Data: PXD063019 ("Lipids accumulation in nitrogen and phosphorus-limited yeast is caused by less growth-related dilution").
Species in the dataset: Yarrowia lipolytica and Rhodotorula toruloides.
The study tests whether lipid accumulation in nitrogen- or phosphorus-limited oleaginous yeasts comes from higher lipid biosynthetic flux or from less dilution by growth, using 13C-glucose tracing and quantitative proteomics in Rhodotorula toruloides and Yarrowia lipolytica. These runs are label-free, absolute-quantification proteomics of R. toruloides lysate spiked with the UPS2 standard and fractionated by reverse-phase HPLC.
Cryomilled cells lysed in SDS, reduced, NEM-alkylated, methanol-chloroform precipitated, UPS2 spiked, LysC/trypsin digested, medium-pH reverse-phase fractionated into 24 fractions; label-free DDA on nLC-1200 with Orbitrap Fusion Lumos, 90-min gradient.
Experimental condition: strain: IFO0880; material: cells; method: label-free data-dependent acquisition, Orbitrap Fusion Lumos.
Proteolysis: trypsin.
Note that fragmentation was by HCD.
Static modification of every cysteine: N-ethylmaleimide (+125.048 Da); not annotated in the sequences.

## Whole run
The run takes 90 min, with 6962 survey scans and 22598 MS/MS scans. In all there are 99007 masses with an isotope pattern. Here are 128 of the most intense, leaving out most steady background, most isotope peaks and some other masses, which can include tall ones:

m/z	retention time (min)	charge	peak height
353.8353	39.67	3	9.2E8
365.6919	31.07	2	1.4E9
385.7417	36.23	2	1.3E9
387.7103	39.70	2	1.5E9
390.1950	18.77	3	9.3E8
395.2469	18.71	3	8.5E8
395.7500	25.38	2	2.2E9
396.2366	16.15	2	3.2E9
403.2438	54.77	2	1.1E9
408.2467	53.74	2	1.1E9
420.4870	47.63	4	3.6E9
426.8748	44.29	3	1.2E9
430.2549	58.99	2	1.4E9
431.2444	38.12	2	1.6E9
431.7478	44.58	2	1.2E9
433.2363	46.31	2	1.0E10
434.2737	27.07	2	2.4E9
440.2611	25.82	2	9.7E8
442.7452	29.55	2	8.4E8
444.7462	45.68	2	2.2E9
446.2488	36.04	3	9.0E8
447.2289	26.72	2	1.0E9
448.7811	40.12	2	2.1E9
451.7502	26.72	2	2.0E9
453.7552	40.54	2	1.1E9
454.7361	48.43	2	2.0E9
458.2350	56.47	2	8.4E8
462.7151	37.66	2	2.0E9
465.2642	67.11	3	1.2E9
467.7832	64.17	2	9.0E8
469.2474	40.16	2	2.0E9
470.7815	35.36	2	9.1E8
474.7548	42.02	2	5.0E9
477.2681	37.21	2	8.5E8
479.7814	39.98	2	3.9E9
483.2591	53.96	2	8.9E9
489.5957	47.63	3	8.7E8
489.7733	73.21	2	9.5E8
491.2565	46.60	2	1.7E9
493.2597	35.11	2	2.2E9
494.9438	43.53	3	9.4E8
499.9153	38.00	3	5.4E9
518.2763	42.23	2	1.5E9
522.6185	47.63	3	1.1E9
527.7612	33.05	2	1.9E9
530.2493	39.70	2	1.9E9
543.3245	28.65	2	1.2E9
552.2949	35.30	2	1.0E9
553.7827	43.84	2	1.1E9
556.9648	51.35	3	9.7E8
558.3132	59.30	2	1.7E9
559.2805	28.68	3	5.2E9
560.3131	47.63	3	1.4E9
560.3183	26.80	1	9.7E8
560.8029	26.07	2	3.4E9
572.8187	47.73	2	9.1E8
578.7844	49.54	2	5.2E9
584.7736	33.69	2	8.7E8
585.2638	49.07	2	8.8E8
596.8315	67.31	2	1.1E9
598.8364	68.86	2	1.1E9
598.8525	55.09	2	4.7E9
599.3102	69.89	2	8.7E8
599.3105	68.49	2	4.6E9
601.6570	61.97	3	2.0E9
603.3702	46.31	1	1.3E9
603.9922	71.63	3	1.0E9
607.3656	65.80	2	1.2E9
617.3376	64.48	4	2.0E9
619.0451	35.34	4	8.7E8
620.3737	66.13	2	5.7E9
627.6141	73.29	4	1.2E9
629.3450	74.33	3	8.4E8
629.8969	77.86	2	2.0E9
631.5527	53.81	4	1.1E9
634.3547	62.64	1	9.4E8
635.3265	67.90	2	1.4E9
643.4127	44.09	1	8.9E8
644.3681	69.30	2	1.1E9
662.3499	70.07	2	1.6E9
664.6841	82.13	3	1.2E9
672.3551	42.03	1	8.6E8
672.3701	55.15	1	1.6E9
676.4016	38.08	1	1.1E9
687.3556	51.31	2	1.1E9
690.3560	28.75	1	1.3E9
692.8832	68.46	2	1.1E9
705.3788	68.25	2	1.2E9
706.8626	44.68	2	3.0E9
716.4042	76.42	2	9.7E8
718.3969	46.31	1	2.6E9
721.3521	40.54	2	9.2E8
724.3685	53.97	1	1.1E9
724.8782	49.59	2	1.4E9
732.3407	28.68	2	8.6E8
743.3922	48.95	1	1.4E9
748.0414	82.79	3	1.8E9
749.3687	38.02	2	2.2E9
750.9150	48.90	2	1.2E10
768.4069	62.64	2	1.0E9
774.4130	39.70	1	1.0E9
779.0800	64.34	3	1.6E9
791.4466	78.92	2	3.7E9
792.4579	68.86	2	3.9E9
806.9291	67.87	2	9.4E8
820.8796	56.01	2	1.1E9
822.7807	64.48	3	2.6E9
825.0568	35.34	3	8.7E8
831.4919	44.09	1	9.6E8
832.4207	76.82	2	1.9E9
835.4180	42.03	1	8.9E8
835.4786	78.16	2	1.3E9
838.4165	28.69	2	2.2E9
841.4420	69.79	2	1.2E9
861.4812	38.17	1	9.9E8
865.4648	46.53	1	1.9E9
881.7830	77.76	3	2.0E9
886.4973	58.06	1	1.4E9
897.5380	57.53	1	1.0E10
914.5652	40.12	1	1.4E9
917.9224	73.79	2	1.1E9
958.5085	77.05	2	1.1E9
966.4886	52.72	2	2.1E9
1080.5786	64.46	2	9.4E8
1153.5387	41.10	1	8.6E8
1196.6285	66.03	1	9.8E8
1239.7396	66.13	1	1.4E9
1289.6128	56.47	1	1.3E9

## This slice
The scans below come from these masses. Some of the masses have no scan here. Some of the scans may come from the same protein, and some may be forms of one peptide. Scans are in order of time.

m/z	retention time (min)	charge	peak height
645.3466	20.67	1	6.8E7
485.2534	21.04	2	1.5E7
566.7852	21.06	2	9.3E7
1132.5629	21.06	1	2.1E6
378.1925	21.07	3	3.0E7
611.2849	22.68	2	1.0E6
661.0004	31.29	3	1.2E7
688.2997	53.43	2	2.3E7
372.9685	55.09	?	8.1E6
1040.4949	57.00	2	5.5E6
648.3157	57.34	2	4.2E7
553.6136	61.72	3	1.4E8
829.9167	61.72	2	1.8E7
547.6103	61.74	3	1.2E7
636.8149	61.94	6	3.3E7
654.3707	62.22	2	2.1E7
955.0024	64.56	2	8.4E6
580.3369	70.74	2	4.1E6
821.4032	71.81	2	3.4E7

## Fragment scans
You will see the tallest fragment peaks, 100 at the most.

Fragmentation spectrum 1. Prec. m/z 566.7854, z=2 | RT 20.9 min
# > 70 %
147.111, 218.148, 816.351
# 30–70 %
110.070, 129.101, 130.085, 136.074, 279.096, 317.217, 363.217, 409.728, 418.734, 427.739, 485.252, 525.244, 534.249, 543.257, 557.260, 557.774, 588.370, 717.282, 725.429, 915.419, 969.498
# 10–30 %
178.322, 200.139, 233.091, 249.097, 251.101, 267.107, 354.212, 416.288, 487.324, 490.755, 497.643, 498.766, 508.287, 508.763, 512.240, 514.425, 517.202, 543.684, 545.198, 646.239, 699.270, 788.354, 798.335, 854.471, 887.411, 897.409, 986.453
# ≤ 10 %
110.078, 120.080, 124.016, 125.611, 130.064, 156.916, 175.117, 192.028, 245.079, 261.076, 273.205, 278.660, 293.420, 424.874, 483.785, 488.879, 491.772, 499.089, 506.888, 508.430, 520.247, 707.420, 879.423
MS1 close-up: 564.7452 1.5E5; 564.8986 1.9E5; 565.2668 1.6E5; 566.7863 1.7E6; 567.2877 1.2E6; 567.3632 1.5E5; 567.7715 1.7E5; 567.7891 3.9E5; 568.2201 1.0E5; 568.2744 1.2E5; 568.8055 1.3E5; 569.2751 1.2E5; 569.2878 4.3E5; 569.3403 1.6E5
Rank 1: YDEHTAVVAK
Posterior probability: 99%
Source protein: AMP-activated protein kinase glycogen-binding domain-containing protein (AAT19DRAFT_14961, A0A2T0A9D1)
Ion assignments: immonium H = 110.070, y1-18 = 129.101, y1-17 = 130.085, immonium Y = 136.074, y1 = 147.111, y2-18 = 200.139, y2 = 218.148, internal EH-18 = 249.097, a2 = 251.101, internal EH = 267.107, b2 = 279.096, y3 = 317.217, y7-18^2 = 354.212, y7^2 = 363.217, y4 = 416.288, y8-18^2 = 418.734, y8^2 = 427.739, y9^2 = 485.252, y5 = 487.324, a4 = 517.202, b4 = 545.198, parent-18^2 = 557.774, y6 = 588.370, b5 = 646.239, b6-18 = 699.270, y7-18 = 707.420, b6 = 717.282, y7 = 725.429, a7 = 788.354, b7-18 = 798.335, b7 = 816.351, y8 = 854.471, b8-18 = 897.409, b8 = 915.419, y9 = 969.498, b9 = 986.453

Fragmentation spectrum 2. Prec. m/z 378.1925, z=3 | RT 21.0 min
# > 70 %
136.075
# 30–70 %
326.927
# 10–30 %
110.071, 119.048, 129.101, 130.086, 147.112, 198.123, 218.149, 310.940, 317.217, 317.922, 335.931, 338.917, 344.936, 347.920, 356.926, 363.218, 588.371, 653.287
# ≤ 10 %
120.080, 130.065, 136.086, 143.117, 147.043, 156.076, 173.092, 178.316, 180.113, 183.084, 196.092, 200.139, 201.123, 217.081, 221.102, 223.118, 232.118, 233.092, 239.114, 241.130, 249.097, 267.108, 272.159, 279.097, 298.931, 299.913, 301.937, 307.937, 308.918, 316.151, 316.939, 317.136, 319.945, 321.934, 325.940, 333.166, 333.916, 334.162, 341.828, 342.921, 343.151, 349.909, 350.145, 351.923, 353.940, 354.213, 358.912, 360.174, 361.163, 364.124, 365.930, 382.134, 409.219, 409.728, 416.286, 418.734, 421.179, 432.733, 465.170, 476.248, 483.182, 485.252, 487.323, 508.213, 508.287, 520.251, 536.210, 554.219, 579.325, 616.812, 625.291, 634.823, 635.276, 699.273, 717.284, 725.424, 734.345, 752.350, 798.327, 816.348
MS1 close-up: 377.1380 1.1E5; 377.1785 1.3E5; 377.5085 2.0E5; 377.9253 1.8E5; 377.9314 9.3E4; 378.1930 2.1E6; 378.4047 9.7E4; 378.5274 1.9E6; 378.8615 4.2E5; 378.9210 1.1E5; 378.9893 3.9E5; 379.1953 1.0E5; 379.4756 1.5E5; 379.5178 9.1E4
The same neutral mass as scan 1, at another charge and at about the same time. The peaks in common include that scan's y2, y3, y4, y5, y6, y7, y7^2 and y9^2.
Rank 1: YDEHTAVVAK
Posterior probability: 99%
Source protein: AMP-activated protein kinase glycogen-binding domain-containing protein (AAT19DRAFT_14961, A0A2T0A9D1)
Ion assignments: immonium H = 110.071, y1-18 = 129.101, y1-17 = 130.086, immonium Y = 136.075, y1 = 147.112, y2-18 = 200.139, y2-17 = 201.123, y2 = 218.149, internal TAV = 272.159, b2 = 279.097, y3 = 317.217, y7-18^2 = 354.213, y7^2 = 363.218, internal DEH-18 = 364.124, internal DEH = 382.134, internal HTAV = 409.219, y4 = 416.286, y8-18^2 = 418.734, y9-18^2 = 476.248, internal DEHT = 483.182, y9^2 = 485.252, y5 = 487.323, y6 = 588.371, b6-18 = 699.273, b6 = 717.284, y7 = 725.424, b7 = 816.348

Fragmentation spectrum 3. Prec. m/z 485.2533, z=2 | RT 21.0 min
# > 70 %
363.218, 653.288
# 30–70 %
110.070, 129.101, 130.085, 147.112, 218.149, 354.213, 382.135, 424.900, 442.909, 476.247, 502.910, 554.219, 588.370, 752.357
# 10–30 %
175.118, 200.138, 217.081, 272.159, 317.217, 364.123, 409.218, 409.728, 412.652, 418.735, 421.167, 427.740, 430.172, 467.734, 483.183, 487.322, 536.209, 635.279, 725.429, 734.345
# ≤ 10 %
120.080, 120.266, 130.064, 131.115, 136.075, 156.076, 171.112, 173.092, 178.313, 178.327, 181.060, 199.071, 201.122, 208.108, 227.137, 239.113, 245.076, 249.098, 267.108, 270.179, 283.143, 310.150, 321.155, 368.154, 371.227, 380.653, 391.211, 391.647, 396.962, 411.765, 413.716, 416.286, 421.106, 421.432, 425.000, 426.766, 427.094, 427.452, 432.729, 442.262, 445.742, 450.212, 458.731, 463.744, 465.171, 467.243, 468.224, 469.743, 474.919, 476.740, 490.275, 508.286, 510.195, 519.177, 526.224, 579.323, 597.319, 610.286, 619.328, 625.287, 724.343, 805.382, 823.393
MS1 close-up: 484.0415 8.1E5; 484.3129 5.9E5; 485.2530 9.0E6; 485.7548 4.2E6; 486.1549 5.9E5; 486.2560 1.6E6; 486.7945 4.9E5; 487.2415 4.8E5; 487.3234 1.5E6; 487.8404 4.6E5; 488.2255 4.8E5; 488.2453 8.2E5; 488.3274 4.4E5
Compared with scan 2, this peptide measures about 163.06 Da lighter. The two peak together, so the shorter may have broken off the longer in the ion source. Recurring here: that scan's y1, y2, y3, y4, y5, y6, y7 and y7^2. Moved by the same mass: scan 2's b6 to 554.219 (b5 here), b7 to 653.288 (b6 here).
Rank 1: DEHTAVVAK
Posterior probability: 99%
Source protein: AMP-activated protein kinase glycogen-binding domain-containing protein (AAT19DRAFT_14961, A0A2T0A9D1)
Ion assignments: immonium H = 110.070, y1-18 = 129.101, y1-17 = 130.085, y1 = 147.112, internal AV = 171.112, internal TA = 173.092, y2-18 = 200.138, y2-17 = 201.122, a2 = 217.081, y2 = 218.149, internal HT = 239.113, b2 = 245.076, internal EH-18 = 249.098, internal EH = 267.108, internal AVV = 270.179, internal TAV = 272.159, internal HTA = 310.150, y3 = 317.217, y7-18^2 = 354.213, y7^2 = 363.218, b3-18 = 364.123, internal EHT = 368.154, internal TAVV = 371.227, b3 = 382.135, internal HTAV = 409.218, y4 = 416.286, y8-18^2 = 418.735, y8^2 = 427.740, b4-18 = 465.171, parent-18^2 = 476.247, parent-17^2 = 476.740, b4 = 483.183, y5 = 487.322, a5 = 526.224, b5-18 = 536.209, b5 = 554.219, y6 = 588.370, b6-18 = 635.279, b6 = 653.288, y7 = 725.429, b7-18 = 734.345, b7 = 752.357, b8-18 = 805.382, b8 = 823.393

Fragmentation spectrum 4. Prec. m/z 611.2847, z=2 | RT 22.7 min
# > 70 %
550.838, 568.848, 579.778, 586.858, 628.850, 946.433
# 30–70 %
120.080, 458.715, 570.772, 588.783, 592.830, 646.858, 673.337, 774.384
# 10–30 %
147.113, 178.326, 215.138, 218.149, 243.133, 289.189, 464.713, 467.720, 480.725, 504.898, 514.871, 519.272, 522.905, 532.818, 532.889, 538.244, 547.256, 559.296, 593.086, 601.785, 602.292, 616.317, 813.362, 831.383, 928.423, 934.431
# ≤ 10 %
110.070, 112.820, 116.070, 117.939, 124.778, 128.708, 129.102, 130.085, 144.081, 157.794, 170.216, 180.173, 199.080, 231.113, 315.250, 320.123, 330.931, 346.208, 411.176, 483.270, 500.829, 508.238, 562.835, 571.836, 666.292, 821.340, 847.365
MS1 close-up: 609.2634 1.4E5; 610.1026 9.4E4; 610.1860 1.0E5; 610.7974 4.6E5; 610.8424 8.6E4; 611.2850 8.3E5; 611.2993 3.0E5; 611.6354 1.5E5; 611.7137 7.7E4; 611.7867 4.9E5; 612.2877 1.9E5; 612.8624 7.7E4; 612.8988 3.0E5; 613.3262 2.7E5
Rank 1: no confident match

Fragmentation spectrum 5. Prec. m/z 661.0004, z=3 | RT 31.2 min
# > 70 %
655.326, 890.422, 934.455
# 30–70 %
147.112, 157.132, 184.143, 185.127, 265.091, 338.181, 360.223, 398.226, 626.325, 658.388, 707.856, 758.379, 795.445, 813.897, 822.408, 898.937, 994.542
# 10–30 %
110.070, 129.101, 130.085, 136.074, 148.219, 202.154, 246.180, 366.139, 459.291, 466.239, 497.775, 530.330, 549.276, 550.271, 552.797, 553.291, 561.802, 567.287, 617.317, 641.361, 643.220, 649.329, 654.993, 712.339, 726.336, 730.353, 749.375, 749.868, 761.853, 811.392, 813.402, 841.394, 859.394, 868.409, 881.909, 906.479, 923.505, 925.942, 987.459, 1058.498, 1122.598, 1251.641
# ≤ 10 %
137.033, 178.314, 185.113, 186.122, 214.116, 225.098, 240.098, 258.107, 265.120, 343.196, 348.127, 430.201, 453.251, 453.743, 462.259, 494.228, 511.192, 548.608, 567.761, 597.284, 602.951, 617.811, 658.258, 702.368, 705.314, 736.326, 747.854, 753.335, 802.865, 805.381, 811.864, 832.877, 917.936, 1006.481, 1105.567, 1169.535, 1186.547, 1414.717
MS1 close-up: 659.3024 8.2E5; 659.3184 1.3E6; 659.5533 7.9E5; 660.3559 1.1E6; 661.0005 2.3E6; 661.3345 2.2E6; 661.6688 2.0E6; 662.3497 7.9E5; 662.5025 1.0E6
Rank 1: LAH(+15.99)QTYEQAQHQAVNVK
Posterior probability: 90%
Source protein: AMP-activated protein kinase glycogen-binding domain-containing protein (AAT19DRAFT_14961, A0A2T0A9D1)
Ion assignments: immonium H = 110.070, y1-18 = 129.101, y1-17 = 130.085, immonium Y = 136.074, y1 = 147.112, a2 = 157.132, b2 = 185.127, internal VN-28 = 186.122, internal VN = 214.116, internal AH(+15.99) = 225.098, internal EQ-18 = 240.098, y2 = 246.180, internal EQ = 258.107, b3 = 338.181, y3-17 = 343.196, y3 = 360.223, y7^2 = 398.226, b7^2 = 430.201, y8-17^2 = 453.743, y4 = 459.291, y8^2 = 462.259, b4 = 466.239, b8^2 = 494.228, y9^2 = 497.775, y5 = 530.330, y14^3 = 548.608, b5-18 = 549.276, y10-17^2 = 553.291, y10^2 = 561.802, b5 = 567.287, y11-18^2 = 617.317, y11-17^2 = 617.811, y11^2 = 626.325, y6-17 = 641.361, parent-18^3 = 654.993, parent-17^3 = 655.326, y6 = 658.388, y12^2 = 707.856, b6-18 = 712.339, b12^2 = 726.336, b6 = 730.353, y13-18^2 = 749.375, y13-17^2 = 749.868, b13-17^2 = 753.335, y13^2 = 758.379, b13^2 = 761.853, y7 = 795.445, b14^2 = 811.392, y14-18^2 = 813.402, y14-17^2 = 813.897, y14^2 = 822.408, b7 = 859.394, b15^2 = 868.409, y15-17^2 = 890.422, y15^2 = 898.937, y8-17 = 906.479, b16^2 = 917.936, y8 = 923.505, y16-17^2 = 925.942, y16^2 = 934.455, b8 = 987.459, y9 = 994.542, b9 = 1058.498, y10-17 = 1105.567, y10 = 1122.598, b10 = 1186.547, y11 = 1251.641, y12 = 1414.717

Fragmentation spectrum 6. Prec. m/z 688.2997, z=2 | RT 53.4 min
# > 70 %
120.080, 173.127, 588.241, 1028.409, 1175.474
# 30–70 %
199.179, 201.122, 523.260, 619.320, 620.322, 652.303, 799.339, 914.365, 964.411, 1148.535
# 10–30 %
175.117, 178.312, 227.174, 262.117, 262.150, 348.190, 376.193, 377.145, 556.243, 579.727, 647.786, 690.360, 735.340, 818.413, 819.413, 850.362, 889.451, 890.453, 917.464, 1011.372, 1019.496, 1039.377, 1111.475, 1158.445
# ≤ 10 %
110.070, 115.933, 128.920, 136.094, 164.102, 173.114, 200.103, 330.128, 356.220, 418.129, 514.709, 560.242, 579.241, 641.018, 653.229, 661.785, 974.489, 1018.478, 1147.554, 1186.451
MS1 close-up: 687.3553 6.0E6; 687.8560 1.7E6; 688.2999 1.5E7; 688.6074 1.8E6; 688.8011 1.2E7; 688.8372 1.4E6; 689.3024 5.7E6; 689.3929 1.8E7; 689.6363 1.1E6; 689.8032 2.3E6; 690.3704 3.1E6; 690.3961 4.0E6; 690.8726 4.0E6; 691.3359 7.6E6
Rank 1: SLFNDM(+15.99)EFNSR
Posterior probability: 99%
Source protein: threonine synthase (FGENESH: predicted gene_11.46, A0A0K3CJ45)
Ion assignments: immonium F = 120.080, a2 = 173.127, y1 = 175.117, b2 = 201.122, internal FN = 262.117, y2 = 262.150, b3 = 348.190, y3 = 376.193, internal FND = 377.145, y8^2 = 514.709, y4 = 523.260, y9-64^2 = 556.243, y9-18^2 = 579.241, y9-17^2 = 579.727, y9^2 = 588.241, y5 = 652.303, y6-64 = 735.340, y6 = 799.339, y7-64 = 850.362, y7 = 914.365, y8-64 = 964.411, y8-17 = 1011.372, y8 = 1028.409, y9-64 = 1111.475, y9-17 = 1158.445, y9 = 1175.474

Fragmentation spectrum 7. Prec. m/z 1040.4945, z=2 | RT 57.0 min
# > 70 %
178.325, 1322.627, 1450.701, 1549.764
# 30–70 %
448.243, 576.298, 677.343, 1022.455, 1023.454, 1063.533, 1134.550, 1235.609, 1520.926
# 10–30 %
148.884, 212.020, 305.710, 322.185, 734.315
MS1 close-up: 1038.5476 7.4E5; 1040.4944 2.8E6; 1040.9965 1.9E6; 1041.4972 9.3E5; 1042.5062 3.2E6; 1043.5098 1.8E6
Rank 1: EMAAQVQSTASDLATQAQ(+0.98)TK
Posterior probability: 80%
Competing matches: EMAAQVQSTASDLATQ(+0.98)AQTK (confidence 5%)
Same sequence; the site is what is uncertain.
Source protein: AMP-activated protein kinase glycogen-binding domain-containing protein (AAT19DRAFT_14961, A0A2T0A9D1)
Ion assignments (top candidate): y4 = 448.243, y5 = 576.298, y6 = 677.343, y10 = 1063.533, y11 = 1134.550, y12 = 1235.609, y13 = 1322.627, y14 = 1450.701, y15 = 1549.764

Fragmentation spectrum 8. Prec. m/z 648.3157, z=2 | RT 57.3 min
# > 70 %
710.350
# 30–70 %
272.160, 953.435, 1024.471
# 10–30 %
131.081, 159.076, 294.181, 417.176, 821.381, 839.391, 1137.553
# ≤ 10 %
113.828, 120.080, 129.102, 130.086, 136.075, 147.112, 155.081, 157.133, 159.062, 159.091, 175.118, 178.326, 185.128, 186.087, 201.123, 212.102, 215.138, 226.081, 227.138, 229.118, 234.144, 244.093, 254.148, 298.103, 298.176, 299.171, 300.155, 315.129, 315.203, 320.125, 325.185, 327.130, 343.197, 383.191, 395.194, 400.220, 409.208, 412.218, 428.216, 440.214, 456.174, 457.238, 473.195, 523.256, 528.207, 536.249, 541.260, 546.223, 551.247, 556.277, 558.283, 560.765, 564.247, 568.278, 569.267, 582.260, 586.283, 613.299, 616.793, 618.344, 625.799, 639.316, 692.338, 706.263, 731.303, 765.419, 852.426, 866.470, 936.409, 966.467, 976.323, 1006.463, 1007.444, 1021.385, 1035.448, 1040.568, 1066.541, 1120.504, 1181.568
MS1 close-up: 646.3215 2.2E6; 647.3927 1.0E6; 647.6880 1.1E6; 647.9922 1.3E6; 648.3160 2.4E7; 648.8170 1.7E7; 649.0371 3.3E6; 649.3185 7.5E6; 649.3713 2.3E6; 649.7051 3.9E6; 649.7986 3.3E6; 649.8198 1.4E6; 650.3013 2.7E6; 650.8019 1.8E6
Rank 1: SALANEPGFDFK
Posterior probability: 99%
Source protein: threonine synthase (FGENESH: predicted gene_11.46, A0A0K3CJ45)
Ion assignments: immonium F = 120.080, y1-18 = 129.102, y1-17 = 130.086, a2 = 131.081, y1 = 147.112, internal PG = 155.081, internal AL-28 = 157.133, b2 = 159.076, internal AL = 185.128, internal AN = 186.087, internal NE-18 = 226.081, internal NE = 244.093, b3-18 = 254.148, b3 = 272.160, y2 = 294.181, internal LAN = 299.171, internal ANE = 315.129, a4 = 315.203, internal GFD = 320.125, b4-18 = 325.185, b4 = 343.197, y3 = 409.208, internal PGFD = 417.176, internal LANE = 428.216, b5-17 = 440.214, b5 = 457.238, y4 = 556.277, a6 = 558.283, y10-17^2 = 560.765, internal PGFDF = 564.247, b6-18 = 568.278, b6 = 586.283, y5 = 613.299, parent-18^2 = 639.316, y6-18 = 692.338, y6 = 710.350, y7-18 = 821.381, y7 = 839.391, y8-17 = 936.409, y8 = 953.435, y9-18 = 1006.463, y9-17 = 1007.444, y9 = 1024.471, y10 = 1137.553

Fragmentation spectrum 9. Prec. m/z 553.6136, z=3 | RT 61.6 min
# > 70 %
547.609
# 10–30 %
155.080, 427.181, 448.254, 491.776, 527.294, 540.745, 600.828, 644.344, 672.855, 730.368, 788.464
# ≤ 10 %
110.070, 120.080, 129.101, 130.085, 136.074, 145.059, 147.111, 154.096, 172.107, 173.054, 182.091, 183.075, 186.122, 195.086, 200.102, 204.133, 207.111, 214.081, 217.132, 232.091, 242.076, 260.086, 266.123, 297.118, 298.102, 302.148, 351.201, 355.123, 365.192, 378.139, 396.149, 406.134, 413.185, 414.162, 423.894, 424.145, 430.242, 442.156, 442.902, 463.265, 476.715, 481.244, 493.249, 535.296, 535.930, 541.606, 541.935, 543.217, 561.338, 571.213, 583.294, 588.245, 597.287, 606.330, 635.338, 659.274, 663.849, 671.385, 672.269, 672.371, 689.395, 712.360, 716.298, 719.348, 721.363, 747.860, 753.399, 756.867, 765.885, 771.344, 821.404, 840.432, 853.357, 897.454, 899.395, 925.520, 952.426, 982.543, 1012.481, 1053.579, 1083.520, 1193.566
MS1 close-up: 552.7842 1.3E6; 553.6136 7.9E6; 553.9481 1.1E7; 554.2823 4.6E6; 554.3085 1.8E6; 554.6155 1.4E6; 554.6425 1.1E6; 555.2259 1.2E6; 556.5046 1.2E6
Rank 1: QADGSFAGHVQLPFGK
Posterior probability: 99%
Source protein: AMP-activated protein kinase glycogen-binding domain-containing protein (AAT19DRAFT_14961, A0A2T0A9D1)
Ion assignments: immonium H = 110.070, immonium F = 120.080, y1-18 = 129.101, y1-17 = 130.085, internal GS = 145.059, y1 = 147.111, a2 = 172.107, internal DG = 173.054, b2-18 = 182.091, b2-17 = 183.075, y2-18 = 186.122, internal GH = 195.086, b2 = 200.102, y2 = 204.133, internal DGS-18 = 242.076, internal DGS = 260.086, internal AGH = 266.123, b3-18 = 297.118, b3-17 = 298.102, internal PFG = 302.148, y3 = 351.201, b4-17 = 355.123, internal HVQ = 365.192, b9-18^2 = 427.181, y4-18 = 430.242, b5-17 = 442.156, y4 = 448.254, y8^2 = 463.265, b10-18^2 = 476.715, y9^2 = 491.776, y10^2 = 527.294, b11-18^2 = 540.745, parent-18^3 = 547.609, y5 = 561.338, b6-18 = 588.245, b12-18^2 = 597.287, y11^2 = 600.828, y12-18^2 = 635.338, y12^2 = 644.344, b7-18 = 659.274, y13-18^2 = 663.849, y6-17 = 672.371, y13^2 = 672.855, y6 = 689.395, b8-18 = 716.298, b14-18^2 = 719.348, y14-18^2 = 721.363, y14^2 = 730.368, b15-18^2 = 747.860, b15^2 = 756.867, y15^2 = 765.885, y7 = 788.464, b9-18 = 853.357, y8 = 925.520, b10-18 = 952.426, y9 = 982.543, y10 = 1053.579, b12-18 = 1193.566

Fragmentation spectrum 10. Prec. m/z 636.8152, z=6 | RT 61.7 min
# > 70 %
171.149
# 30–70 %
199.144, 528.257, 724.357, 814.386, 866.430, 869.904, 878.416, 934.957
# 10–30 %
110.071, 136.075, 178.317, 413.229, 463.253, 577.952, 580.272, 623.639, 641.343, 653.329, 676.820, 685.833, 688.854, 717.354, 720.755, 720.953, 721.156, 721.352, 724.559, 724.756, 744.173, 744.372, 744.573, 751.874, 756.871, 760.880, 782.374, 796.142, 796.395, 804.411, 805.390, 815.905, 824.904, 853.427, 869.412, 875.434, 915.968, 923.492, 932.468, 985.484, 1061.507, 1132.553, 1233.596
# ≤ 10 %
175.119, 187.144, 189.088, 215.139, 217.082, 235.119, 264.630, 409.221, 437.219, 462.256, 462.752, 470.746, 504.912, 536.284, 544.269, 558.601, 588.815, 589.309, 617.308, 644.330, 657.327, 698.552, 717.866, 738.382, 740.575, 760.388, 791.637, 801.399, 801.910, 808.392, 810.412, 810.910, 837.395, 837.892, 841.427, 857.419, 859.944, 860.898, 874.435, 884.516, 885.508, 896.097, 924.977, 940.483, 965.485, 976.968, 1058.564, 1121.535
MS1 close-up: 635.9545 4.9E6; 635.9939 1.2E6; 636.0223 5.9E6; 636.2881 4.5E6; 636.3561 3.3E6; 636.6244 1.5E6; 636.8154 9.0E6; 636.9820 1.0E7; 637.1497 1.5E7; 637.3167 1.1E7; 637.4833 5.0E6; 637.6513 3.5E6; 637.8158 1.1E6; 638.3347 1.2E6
Rank 1: VVEAVHPHAVHAQQAGSQTLQDAAHTAEQYLDHTR
Posterior probability: 99%
Source protein: AMP-activated protein kinase glycogen-binding domain-containing protein (AAT19DRAFT_14961, A0A2T0A9D1)
Ion assignments: immonium H = 110.071, immonium Y = 136.075, a2 = 171.149, y1 = 175.119, internal TL-28 = 187.144, b2 = 199.144, internal TL = 215.139, internal HP = 235.119, y4^2 = 264.630, y3 = 413.229, internal EAVH = 437.219, b9^2 = 470.746, y13^3 = 504.912, y4 = 528.257, b11^2 = 588.815, y10^2 = 617.308, y16^3 = 623.639, y5 = 641.343, y17^3 = 657.327, y11-18^2 = 676.820, y11^2 = 685.833, y12^2 = 721.352, y13^2 = 756.871, y6 = 804.411, y14-18^2 = 805.390, y14^2 = 814.386, b17^2 = 859.944, y15-18^2 = 869.412, y15-17^2 = 869.904, y15^2 = 878.416, y7 = 932.468, y16^2 = 934.957, b19-18^2 = 965.485, y17-17^2 = 976.968, y17^2 = 985.484, y8 = 1061.507, y20^2 = 1121.535, y9 = 1132.553, y10 = 1233.596

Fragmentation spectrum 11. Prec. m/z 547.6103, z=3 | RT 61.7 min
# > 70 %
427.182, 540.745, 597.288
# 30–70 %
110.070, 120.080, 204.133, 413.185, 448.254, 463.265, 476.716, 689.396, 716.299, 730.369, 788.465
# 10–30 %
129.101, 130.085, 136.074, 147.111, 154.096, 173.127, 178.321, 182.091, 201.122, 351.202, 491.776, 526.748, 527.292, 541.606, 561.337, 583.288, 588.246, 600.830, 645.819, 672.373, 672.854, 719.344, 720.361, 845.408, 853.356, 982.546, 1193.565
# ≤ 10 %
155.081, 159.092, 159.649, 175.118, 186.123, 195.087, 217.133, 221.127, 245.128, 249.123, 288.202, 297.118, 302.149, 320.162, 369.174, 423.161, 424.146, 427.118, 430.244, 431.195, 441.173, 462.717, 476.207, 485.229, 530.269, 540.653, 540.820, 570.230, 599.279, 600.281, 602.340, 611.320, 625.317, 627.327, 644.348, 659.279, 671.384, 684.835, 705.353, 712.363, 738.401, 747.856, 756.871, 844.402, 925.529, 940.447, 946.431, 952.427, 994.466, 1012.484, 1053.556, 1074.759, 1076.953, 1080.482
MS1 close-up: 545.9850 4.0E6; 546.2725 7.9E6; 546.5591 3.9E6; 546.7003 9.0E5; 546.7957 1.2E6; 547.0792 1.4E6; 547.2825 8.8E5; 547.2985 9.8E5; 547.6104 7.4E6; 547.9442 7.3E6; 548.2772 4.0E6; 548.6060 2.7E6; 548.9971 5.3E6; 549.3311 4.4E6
Relative to scan 9, this peptide measures about 18.01 Da lighter. The peaks in common include scan 9's y8, y8^2, y9, y9^2, y10^2, y11^2, y12^2 and y13^2. Moved by the same mass, divided by the ion's charge: scan 9's b15^2 to 747.856, y15^2 to 756.871.
Rank 1: QAD(-18.01)GSFAGHVQLPFGK
Posterior probability: 60%
Source protein: AMP-activated protein kinase glycogen-binding domain-containing protein (AAT19DRAFT_14961, A0A2T0A9D1), if the peptide is right
Ion assignments: immonium H = 110.070, immonium F = 120.080, y1-18 = 129.101, y1-17 = 130.085, y1 = 147.111, b2-18 = 182.091, y2-18 = 186.123, internal GH = 195.087, y2 = 204.133, internal PF-28 = 217.133, internal PF = 245.128, b3 = 297.118, internal PFG = 302.149, y3 = 351.202, b5-18 = 423.161, b5-17 = 424.146, b9^2 = 427.182, y4-18 = 430.244, b5 = 441.173, y4 = 448.254, y8^2 = 463.265, b10^2 = 476.716, y9^2 = 491.776, y10^2 = 527.292, b11^2 = 540.745, parent-18^3 = 541.606, y5 = 561.337, b6-18 = 570.230, b6 = 588.246, b12^2 = 597.288, y11^2 = 600.830, y12^2 = 644.348, b13^2 = 645.819, b7 = 659.279, y6-17 = 672.373, y13^2 = 672.854, y6 = 689.396, y14-18^2 = 712.363, b8 = 716.299, b14^2 = 719.344, b15^2 = 747.856, y15^2 = 756.871, y7 = 788.465, b9 = 853.356, y8 = 925.529, b10 = 952.427, y9 = 982.546, b11 = 1080.482, b12 = 1193.565

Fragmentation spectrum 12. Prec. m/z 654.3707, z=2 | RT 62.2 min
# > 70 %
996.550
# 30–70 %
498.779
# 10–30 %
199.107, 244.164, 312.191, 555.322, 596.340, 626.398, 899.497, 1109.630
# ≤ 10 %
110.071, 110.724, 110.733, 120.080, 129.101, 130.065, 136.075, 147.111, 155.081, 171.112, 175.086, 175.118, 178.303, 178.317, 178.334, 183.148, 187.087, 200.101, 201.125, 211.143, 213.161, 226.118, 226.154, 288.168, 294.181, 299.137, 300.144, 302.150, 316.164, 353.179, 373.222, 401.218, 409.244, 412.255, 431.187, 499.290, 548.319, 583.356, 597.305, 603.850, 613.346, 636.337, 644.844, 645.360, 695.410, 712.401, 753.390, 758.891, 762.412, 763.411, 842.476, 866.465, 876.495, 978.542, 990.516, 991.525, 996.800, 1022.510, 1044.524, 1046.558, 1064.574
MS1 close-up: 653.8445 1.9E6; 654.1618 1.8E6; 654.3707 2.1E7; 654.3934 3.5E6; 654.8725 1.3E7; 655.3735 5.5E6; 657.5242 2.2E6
Rank 1: TPLPGFVPSPAPK
Posterior probability: 99%
Source protein: Endoplasmic reticulum vesicle transporter-domain containing protein (AAT19DRAFT_11392, A0A2S9ZWM7)
Ion assignments: immonium F = 120.080, y1-18 = 129.101, y1 = 147.111, internal PG = 155.081, a2 = 171.112, internal PL-28 = 183.148, b2 = 199.107, internal PL = 211.143, y2-18 = 226.154, y2 = 244.164, b3-18 = 294.181, internal PGF = 302.150, b3 = 312.191, internal PSPA = 353.179, internal PGFV = 401.218, b4 = 409.244, y4 = 412.255, y10^2 = 498.779, y5 = 499.290, y11^2 = 555.322, y6 = 596.340, y12^2 = 603.850, parent-18^2 = 645.360, y7 = 695.410, b7 = 712.401, y8 = 842.476, y9 = 899.497, y10-18 = 978.542, y10 = 996.550, b11-18 = 1046.558, b11 = 1064.574, y11 = 1109.630

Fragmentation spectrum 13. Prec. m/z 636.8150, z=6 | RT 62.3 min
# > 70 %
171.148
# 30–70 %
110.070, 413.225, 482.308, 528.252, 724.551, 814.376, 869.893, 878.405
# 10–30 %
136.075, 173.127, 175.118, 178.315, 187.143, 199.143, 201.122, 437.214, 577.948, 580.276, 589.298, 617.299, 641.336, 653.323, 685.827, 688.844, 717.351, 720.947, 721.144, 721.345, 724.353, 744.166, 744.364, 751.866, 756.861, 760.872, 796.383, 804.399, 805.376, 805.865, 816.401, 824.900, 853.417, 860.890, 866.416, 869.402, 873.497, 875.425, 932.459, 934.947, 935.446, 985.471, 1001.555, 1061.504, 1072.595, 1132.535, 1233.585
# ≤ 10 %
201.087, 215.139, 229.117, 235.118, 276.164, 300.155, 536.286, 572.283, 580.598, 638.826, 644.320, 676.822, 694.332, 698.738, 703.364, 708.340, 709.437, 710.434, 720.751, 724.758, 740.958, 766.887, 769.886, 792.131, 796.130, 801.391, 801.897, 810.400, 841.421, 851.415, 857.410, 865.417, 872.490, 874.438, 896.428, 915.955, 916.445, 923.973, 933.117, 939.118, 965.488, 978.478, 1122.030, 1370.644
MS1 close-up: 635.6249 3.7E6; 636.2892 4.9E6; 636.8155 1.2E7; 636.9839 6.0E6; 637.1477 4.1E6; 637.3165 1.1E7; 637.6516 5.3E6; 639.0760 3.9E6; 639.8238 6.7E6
The same precursor as scan 10. Recurring here: that scan's y10^2, y11^2, y12^2, y13^2, y14^2, y15^2, y16^2 and y17^2.
Rank 1: VVEAVHPHAVHAQQAGSQTLQDAAHTAEQYLDHTR
Posterior probability: 99%
Source protein: AMP-activated protein kinase glycogen-binding domain-containing protein (AAT19DRAFT_14961, A0A2T0A9D1)
Ion assignments: immonium H = 110.070, immonium Y = 136.075, a2 = 171.148, y1 = 175.118, internal TL-28 = 187.143, b2 = 199.143, internal EA = 201.087, internal VE-28 = 201.122, internal TL = 215.139, internal VE = 229.117, internal HP = 235.118, y2 = 276.164, internal VEA = 300.155, y3 = 413.225, internal EAVH = 437.214, y4 = 528.252, y10^2 = 617.299, y5 = 641.336, y11-18^2 = 676.822, y11^2 = 685.827, y12^2 = 721.345, y13^2 = 756.861, y6 = 804.399, y14-18^2 = 805.376, y14-17^2 = 805.865, y14^2 = 814.376, y15-18^2 = 869.402, y15-17^2 = 869.893, y15^2 = 878.405, b18^2 = 923.973, y7 = 932.459, y16^2 = 934.947, y16^2+i = 935.446, b19-18^2 = 965.488, y17^2 = 985.471, y8 = 1061.504, y9 = 1132.535, y10 = 1233.585, y11 = 1370.644

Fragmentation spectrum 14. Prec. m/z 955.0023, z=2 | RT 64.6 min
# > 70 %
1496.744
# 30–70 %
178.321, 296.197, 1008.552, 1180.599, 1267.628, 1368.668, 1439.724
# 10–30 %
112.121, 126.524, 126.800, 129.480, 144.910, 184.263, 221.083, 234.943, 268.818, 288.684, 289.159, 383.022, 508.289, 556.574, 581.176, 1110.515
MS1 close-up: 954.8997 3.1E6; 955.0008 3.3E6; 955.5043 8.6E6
Rank 1: LTVVGATSGDTGSAAIYGLR
Posterior probability: 90%
Source protein: threonine synthase (FGENESH: predicted gene_11.46, A0A0K3CJ45)
Ion assignments: b3-18 = 296.197, y4 = 508.289, y10 = 1008.552, y12 = 1180.599, y13 = 1267.628, y14 = 1368.668, y15 = 1439.724, y16 = 1496.744

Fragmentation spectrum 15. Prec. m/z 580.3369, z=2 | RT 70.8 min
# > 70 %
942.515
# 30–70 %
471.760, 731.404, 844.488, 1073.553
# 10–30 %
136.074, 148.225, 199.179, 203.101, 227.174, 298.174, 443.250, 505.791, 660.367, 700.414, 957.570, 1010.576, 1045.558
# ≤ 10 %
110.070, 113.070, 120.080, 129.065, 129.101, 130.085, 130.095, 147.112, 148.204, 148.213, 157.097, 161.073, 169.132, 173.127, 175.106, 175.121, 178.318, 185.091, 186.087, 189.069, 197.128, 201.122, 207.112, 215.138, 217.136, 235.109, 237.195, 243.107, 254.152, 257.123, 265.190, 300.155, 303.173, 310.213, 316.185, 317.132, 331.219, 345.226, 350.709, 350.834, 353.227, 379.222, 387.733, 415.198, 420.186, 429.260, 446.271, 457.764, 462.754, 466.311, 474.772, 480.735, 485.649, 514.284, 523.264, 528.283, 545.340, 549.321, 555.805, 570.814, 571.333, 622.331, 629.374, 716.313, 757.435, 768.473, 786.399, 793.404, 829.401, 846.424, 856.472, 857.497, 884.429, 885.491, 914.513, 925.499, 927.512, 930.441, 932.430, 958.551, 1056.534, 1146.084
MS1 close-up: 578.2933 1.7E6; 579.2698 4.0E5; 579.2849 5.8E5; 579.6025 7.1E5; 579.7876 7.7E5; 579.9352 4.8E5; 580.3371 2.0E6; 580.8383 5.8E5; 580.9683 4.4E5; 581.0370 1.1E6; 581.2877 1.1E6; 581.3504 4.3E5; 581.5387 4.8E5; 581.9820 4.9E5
Rank 1: TTLLADVTGLR
Posterior probability: 99%
Source protein: Autophagy-related protein 2 (FGENESH: predicted gene_4.80, A0A0K3CC23)
Ion assignments: a2 = 175.106, y1 = 175.121, b2-18 = 185.091, b2 = 203.101, b3-18 = 298.174, internal LAD = 300.155, b3 = 316.185, y3 = 345.226, y4 = 446.271, y5 = 545.340, parent-18^2 = 571.333, y6 = 660.367, y7 = 731.404, y8 = 844.488, y9 = 957.570

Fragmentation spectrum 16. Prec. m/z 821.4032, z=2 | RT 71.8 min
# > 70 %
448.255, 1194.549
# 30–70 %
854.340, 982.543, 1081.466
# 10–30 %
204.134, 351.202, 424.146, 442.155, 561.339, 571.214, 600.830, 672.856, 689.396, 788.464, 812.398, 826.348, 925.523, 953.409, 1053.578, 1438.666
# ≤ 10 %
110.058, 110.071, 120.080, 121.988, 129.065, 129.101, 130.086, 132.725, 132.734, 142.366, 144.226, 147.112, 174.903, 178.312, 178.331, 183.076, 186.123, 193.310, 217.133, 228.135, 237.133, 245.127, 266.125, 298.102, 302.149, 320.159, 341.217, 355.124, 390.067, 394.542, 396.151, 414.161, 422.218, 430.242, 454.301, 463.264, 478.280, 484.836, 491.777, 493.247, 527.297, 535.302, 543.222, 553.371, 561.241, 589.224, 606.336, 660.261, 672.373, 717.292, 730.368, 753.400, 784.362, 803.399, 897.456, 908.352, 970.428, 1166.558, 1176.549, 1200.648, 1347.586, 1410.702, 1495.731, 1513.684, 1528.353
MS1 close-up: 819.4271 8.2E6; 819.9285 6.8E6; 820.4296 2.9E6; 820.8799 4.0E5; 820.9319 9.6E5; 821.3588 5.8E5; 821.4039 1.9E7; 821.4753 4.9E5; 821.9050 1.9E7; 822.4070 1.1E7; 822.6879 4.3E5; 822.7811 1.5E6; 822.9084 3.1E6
Against scan 9, this peptide measures about 17.03 Da lighter. Shared peaks include scan 9's y8^2, y9, y9^2, y10, y10^2, y11^2, y13^2 and y14^2. Shifted by that mass: scan 9's b2 to 183.076.
Rank 1: (-17.03)-QADGSFAGHVQLPFGK
Posterior probability: 99%
Source protein: AMP-activated protein kinase glycogen-binding domain-containing protein (AAT19DRAFT_14961, A0A2T0A9D1)
Ion assignments: immonium H = 110.071, immonium F = 120.080, internal AG = 129.065, y1-18 = 129.101, y1-17 = 130.086, y1 = 147.112, b2 = 183.076, y2-18 = 186.123, y2 = 204.134, internal PF-28 = 217.133, internal VQ = 228.135, internal HV = 237.133, internal PF = 245.127, internal AGH = 266.125, b3 = 298.102, internal PFG = 302.149, internal VQL = 341.217, y3 = 351.202, b4 = 355.124, a5 = 414.161, b5-18 = 424.146, y4-18 = 430.242, b5 = 442.155, y4 = 448.255, y8^2 = 463.264, y9^2 = 491.777, y10^2 = 527.297, y5 = 561.339, b6-18 = 571.214, b6 = 589.224, y11^2 = 600.830, b7 = 660.261, y6-17 = 672.373, y13^2 = 672.856, y6 = 689.396, y14^2 = 730.368, y7 = 788.464, parent-18^2 = 812.398, a9 = 826.348, b9 = 854.340, y8 = 925.523, b10 = 953.409, y9 = 982.543, y10 = 1053.578, b11 = 1081.466, a12 = 1166.558, b12-18 = 1176.549, b12 = 1194.549, y11 = 1200.648, b14 = 1438.666

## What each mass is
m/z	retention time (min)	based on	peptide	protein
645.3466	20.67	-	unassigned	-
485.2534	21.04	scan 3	DEHTAVVAK	AMP-activated protein kinase glycogen-binding domain-containing protein (A0A2T0A9D1)
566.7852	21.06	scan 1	YDEHTAVVAK	AMP-activated protein kinase glycogen-binding domain-containing protein (A0A2T0A9D1)
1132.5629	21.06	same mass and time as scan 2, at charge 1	YDEHTAVVAK	AMP-activated protein kinase glycogen-binding domain-containing protein (A0A2T0A9D1)
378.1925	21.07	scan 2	YDEHTAVVAK	AMP-activated protein kinase glycogen-binding domain-containing protein (A0A2T0A9D1)
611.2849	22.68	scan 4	unassigned	-
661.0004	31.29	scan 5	LAH(+15.99)QTYEQAQHQAVNVK	AMP-activated protein kinase glycogen-binding domain-containing protein (A0A2T0A9D1)
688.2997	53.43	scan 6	SLFNDM(+15.99)EFNSR	threonine synthase (A0A0K3CJ45)
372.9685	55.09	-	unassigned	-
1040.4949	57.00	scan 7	EMAAQVQSTASDLATQAQ(+0.98)TK (site uncertain)	AMP-activated protein kinase glycogen-binding domain-containing protein (A0A2T0A9D1)
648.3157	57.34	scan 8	SALANEPGFDFK	threonine synthase (A0A0K3CJ45)
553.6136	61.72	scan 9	QADGSFAGHVQLPFGK	AMP-activated protein kinase glycogen-binding domain-containing protein (A0A2T0A9D1)
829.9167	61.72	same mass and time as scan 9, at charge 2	QADGSFAGHVQLPFGK	AMP-activated protein kinase glycogen-binding domain-containing protein (A0A2T0A9D1)
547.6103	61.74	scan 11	QAD(-18.01)GSFAGHVQLPFGK (uncertain)	AMP-activated protein kinase glycogen-binding domain-containing protein (A0A2T0A9D1), if the peptide is right
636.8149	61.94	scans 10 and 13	VVEAVHPHAVHAQQAGSQTLQDAAHTAEQYLDHTR	AMP-activated protein kinase glycogen-binding domain-containing protein (A0A2T0A9D1)
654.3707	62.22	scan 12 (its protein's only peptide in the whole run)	TPLPGFVPSPAPK	Endoplasmic reticulum vesicle transporter-domain containing protein (A0A2S9ZWM7) (rests on one peptide)
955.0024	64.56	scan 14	LTVVGATSGDTGSAAIYGLR	threonine synthase (A0A0K3CJ45)
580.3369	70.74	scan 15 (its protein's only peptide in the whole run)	TTLLADVTGLR	Autophagy-related protein 2 (A0A0K3CC23) (rests on one peptide)
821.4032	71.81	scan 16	(-17.03)-QADGSFAGHVQLPFGK	AMP-activated protein kinase glycogen-binding domain-containing protein (A0A2T0A9D1)

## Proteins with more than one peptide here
- Scans 1, 2, 3, 5, 7, 9, 10, 13 and 16: 6 peptides of AMP-activated protein kinase glycogen-binding domain-containing protein (AAT19DRAFT_14961, A0A2T0A9D1). These scans cover residues 38-53, 148-167, 284-293, 400-434 and 440-456 of its 760 residues. Scan 11 may belong here too.
- Scans 6, 8 and 14: 3 peptides of threonine synthase (FGENESH: predicted gene_11.46, A0A0K3CJ45). These scans cover residues 146-165, 215-225 and 581-592 of its 642 residues.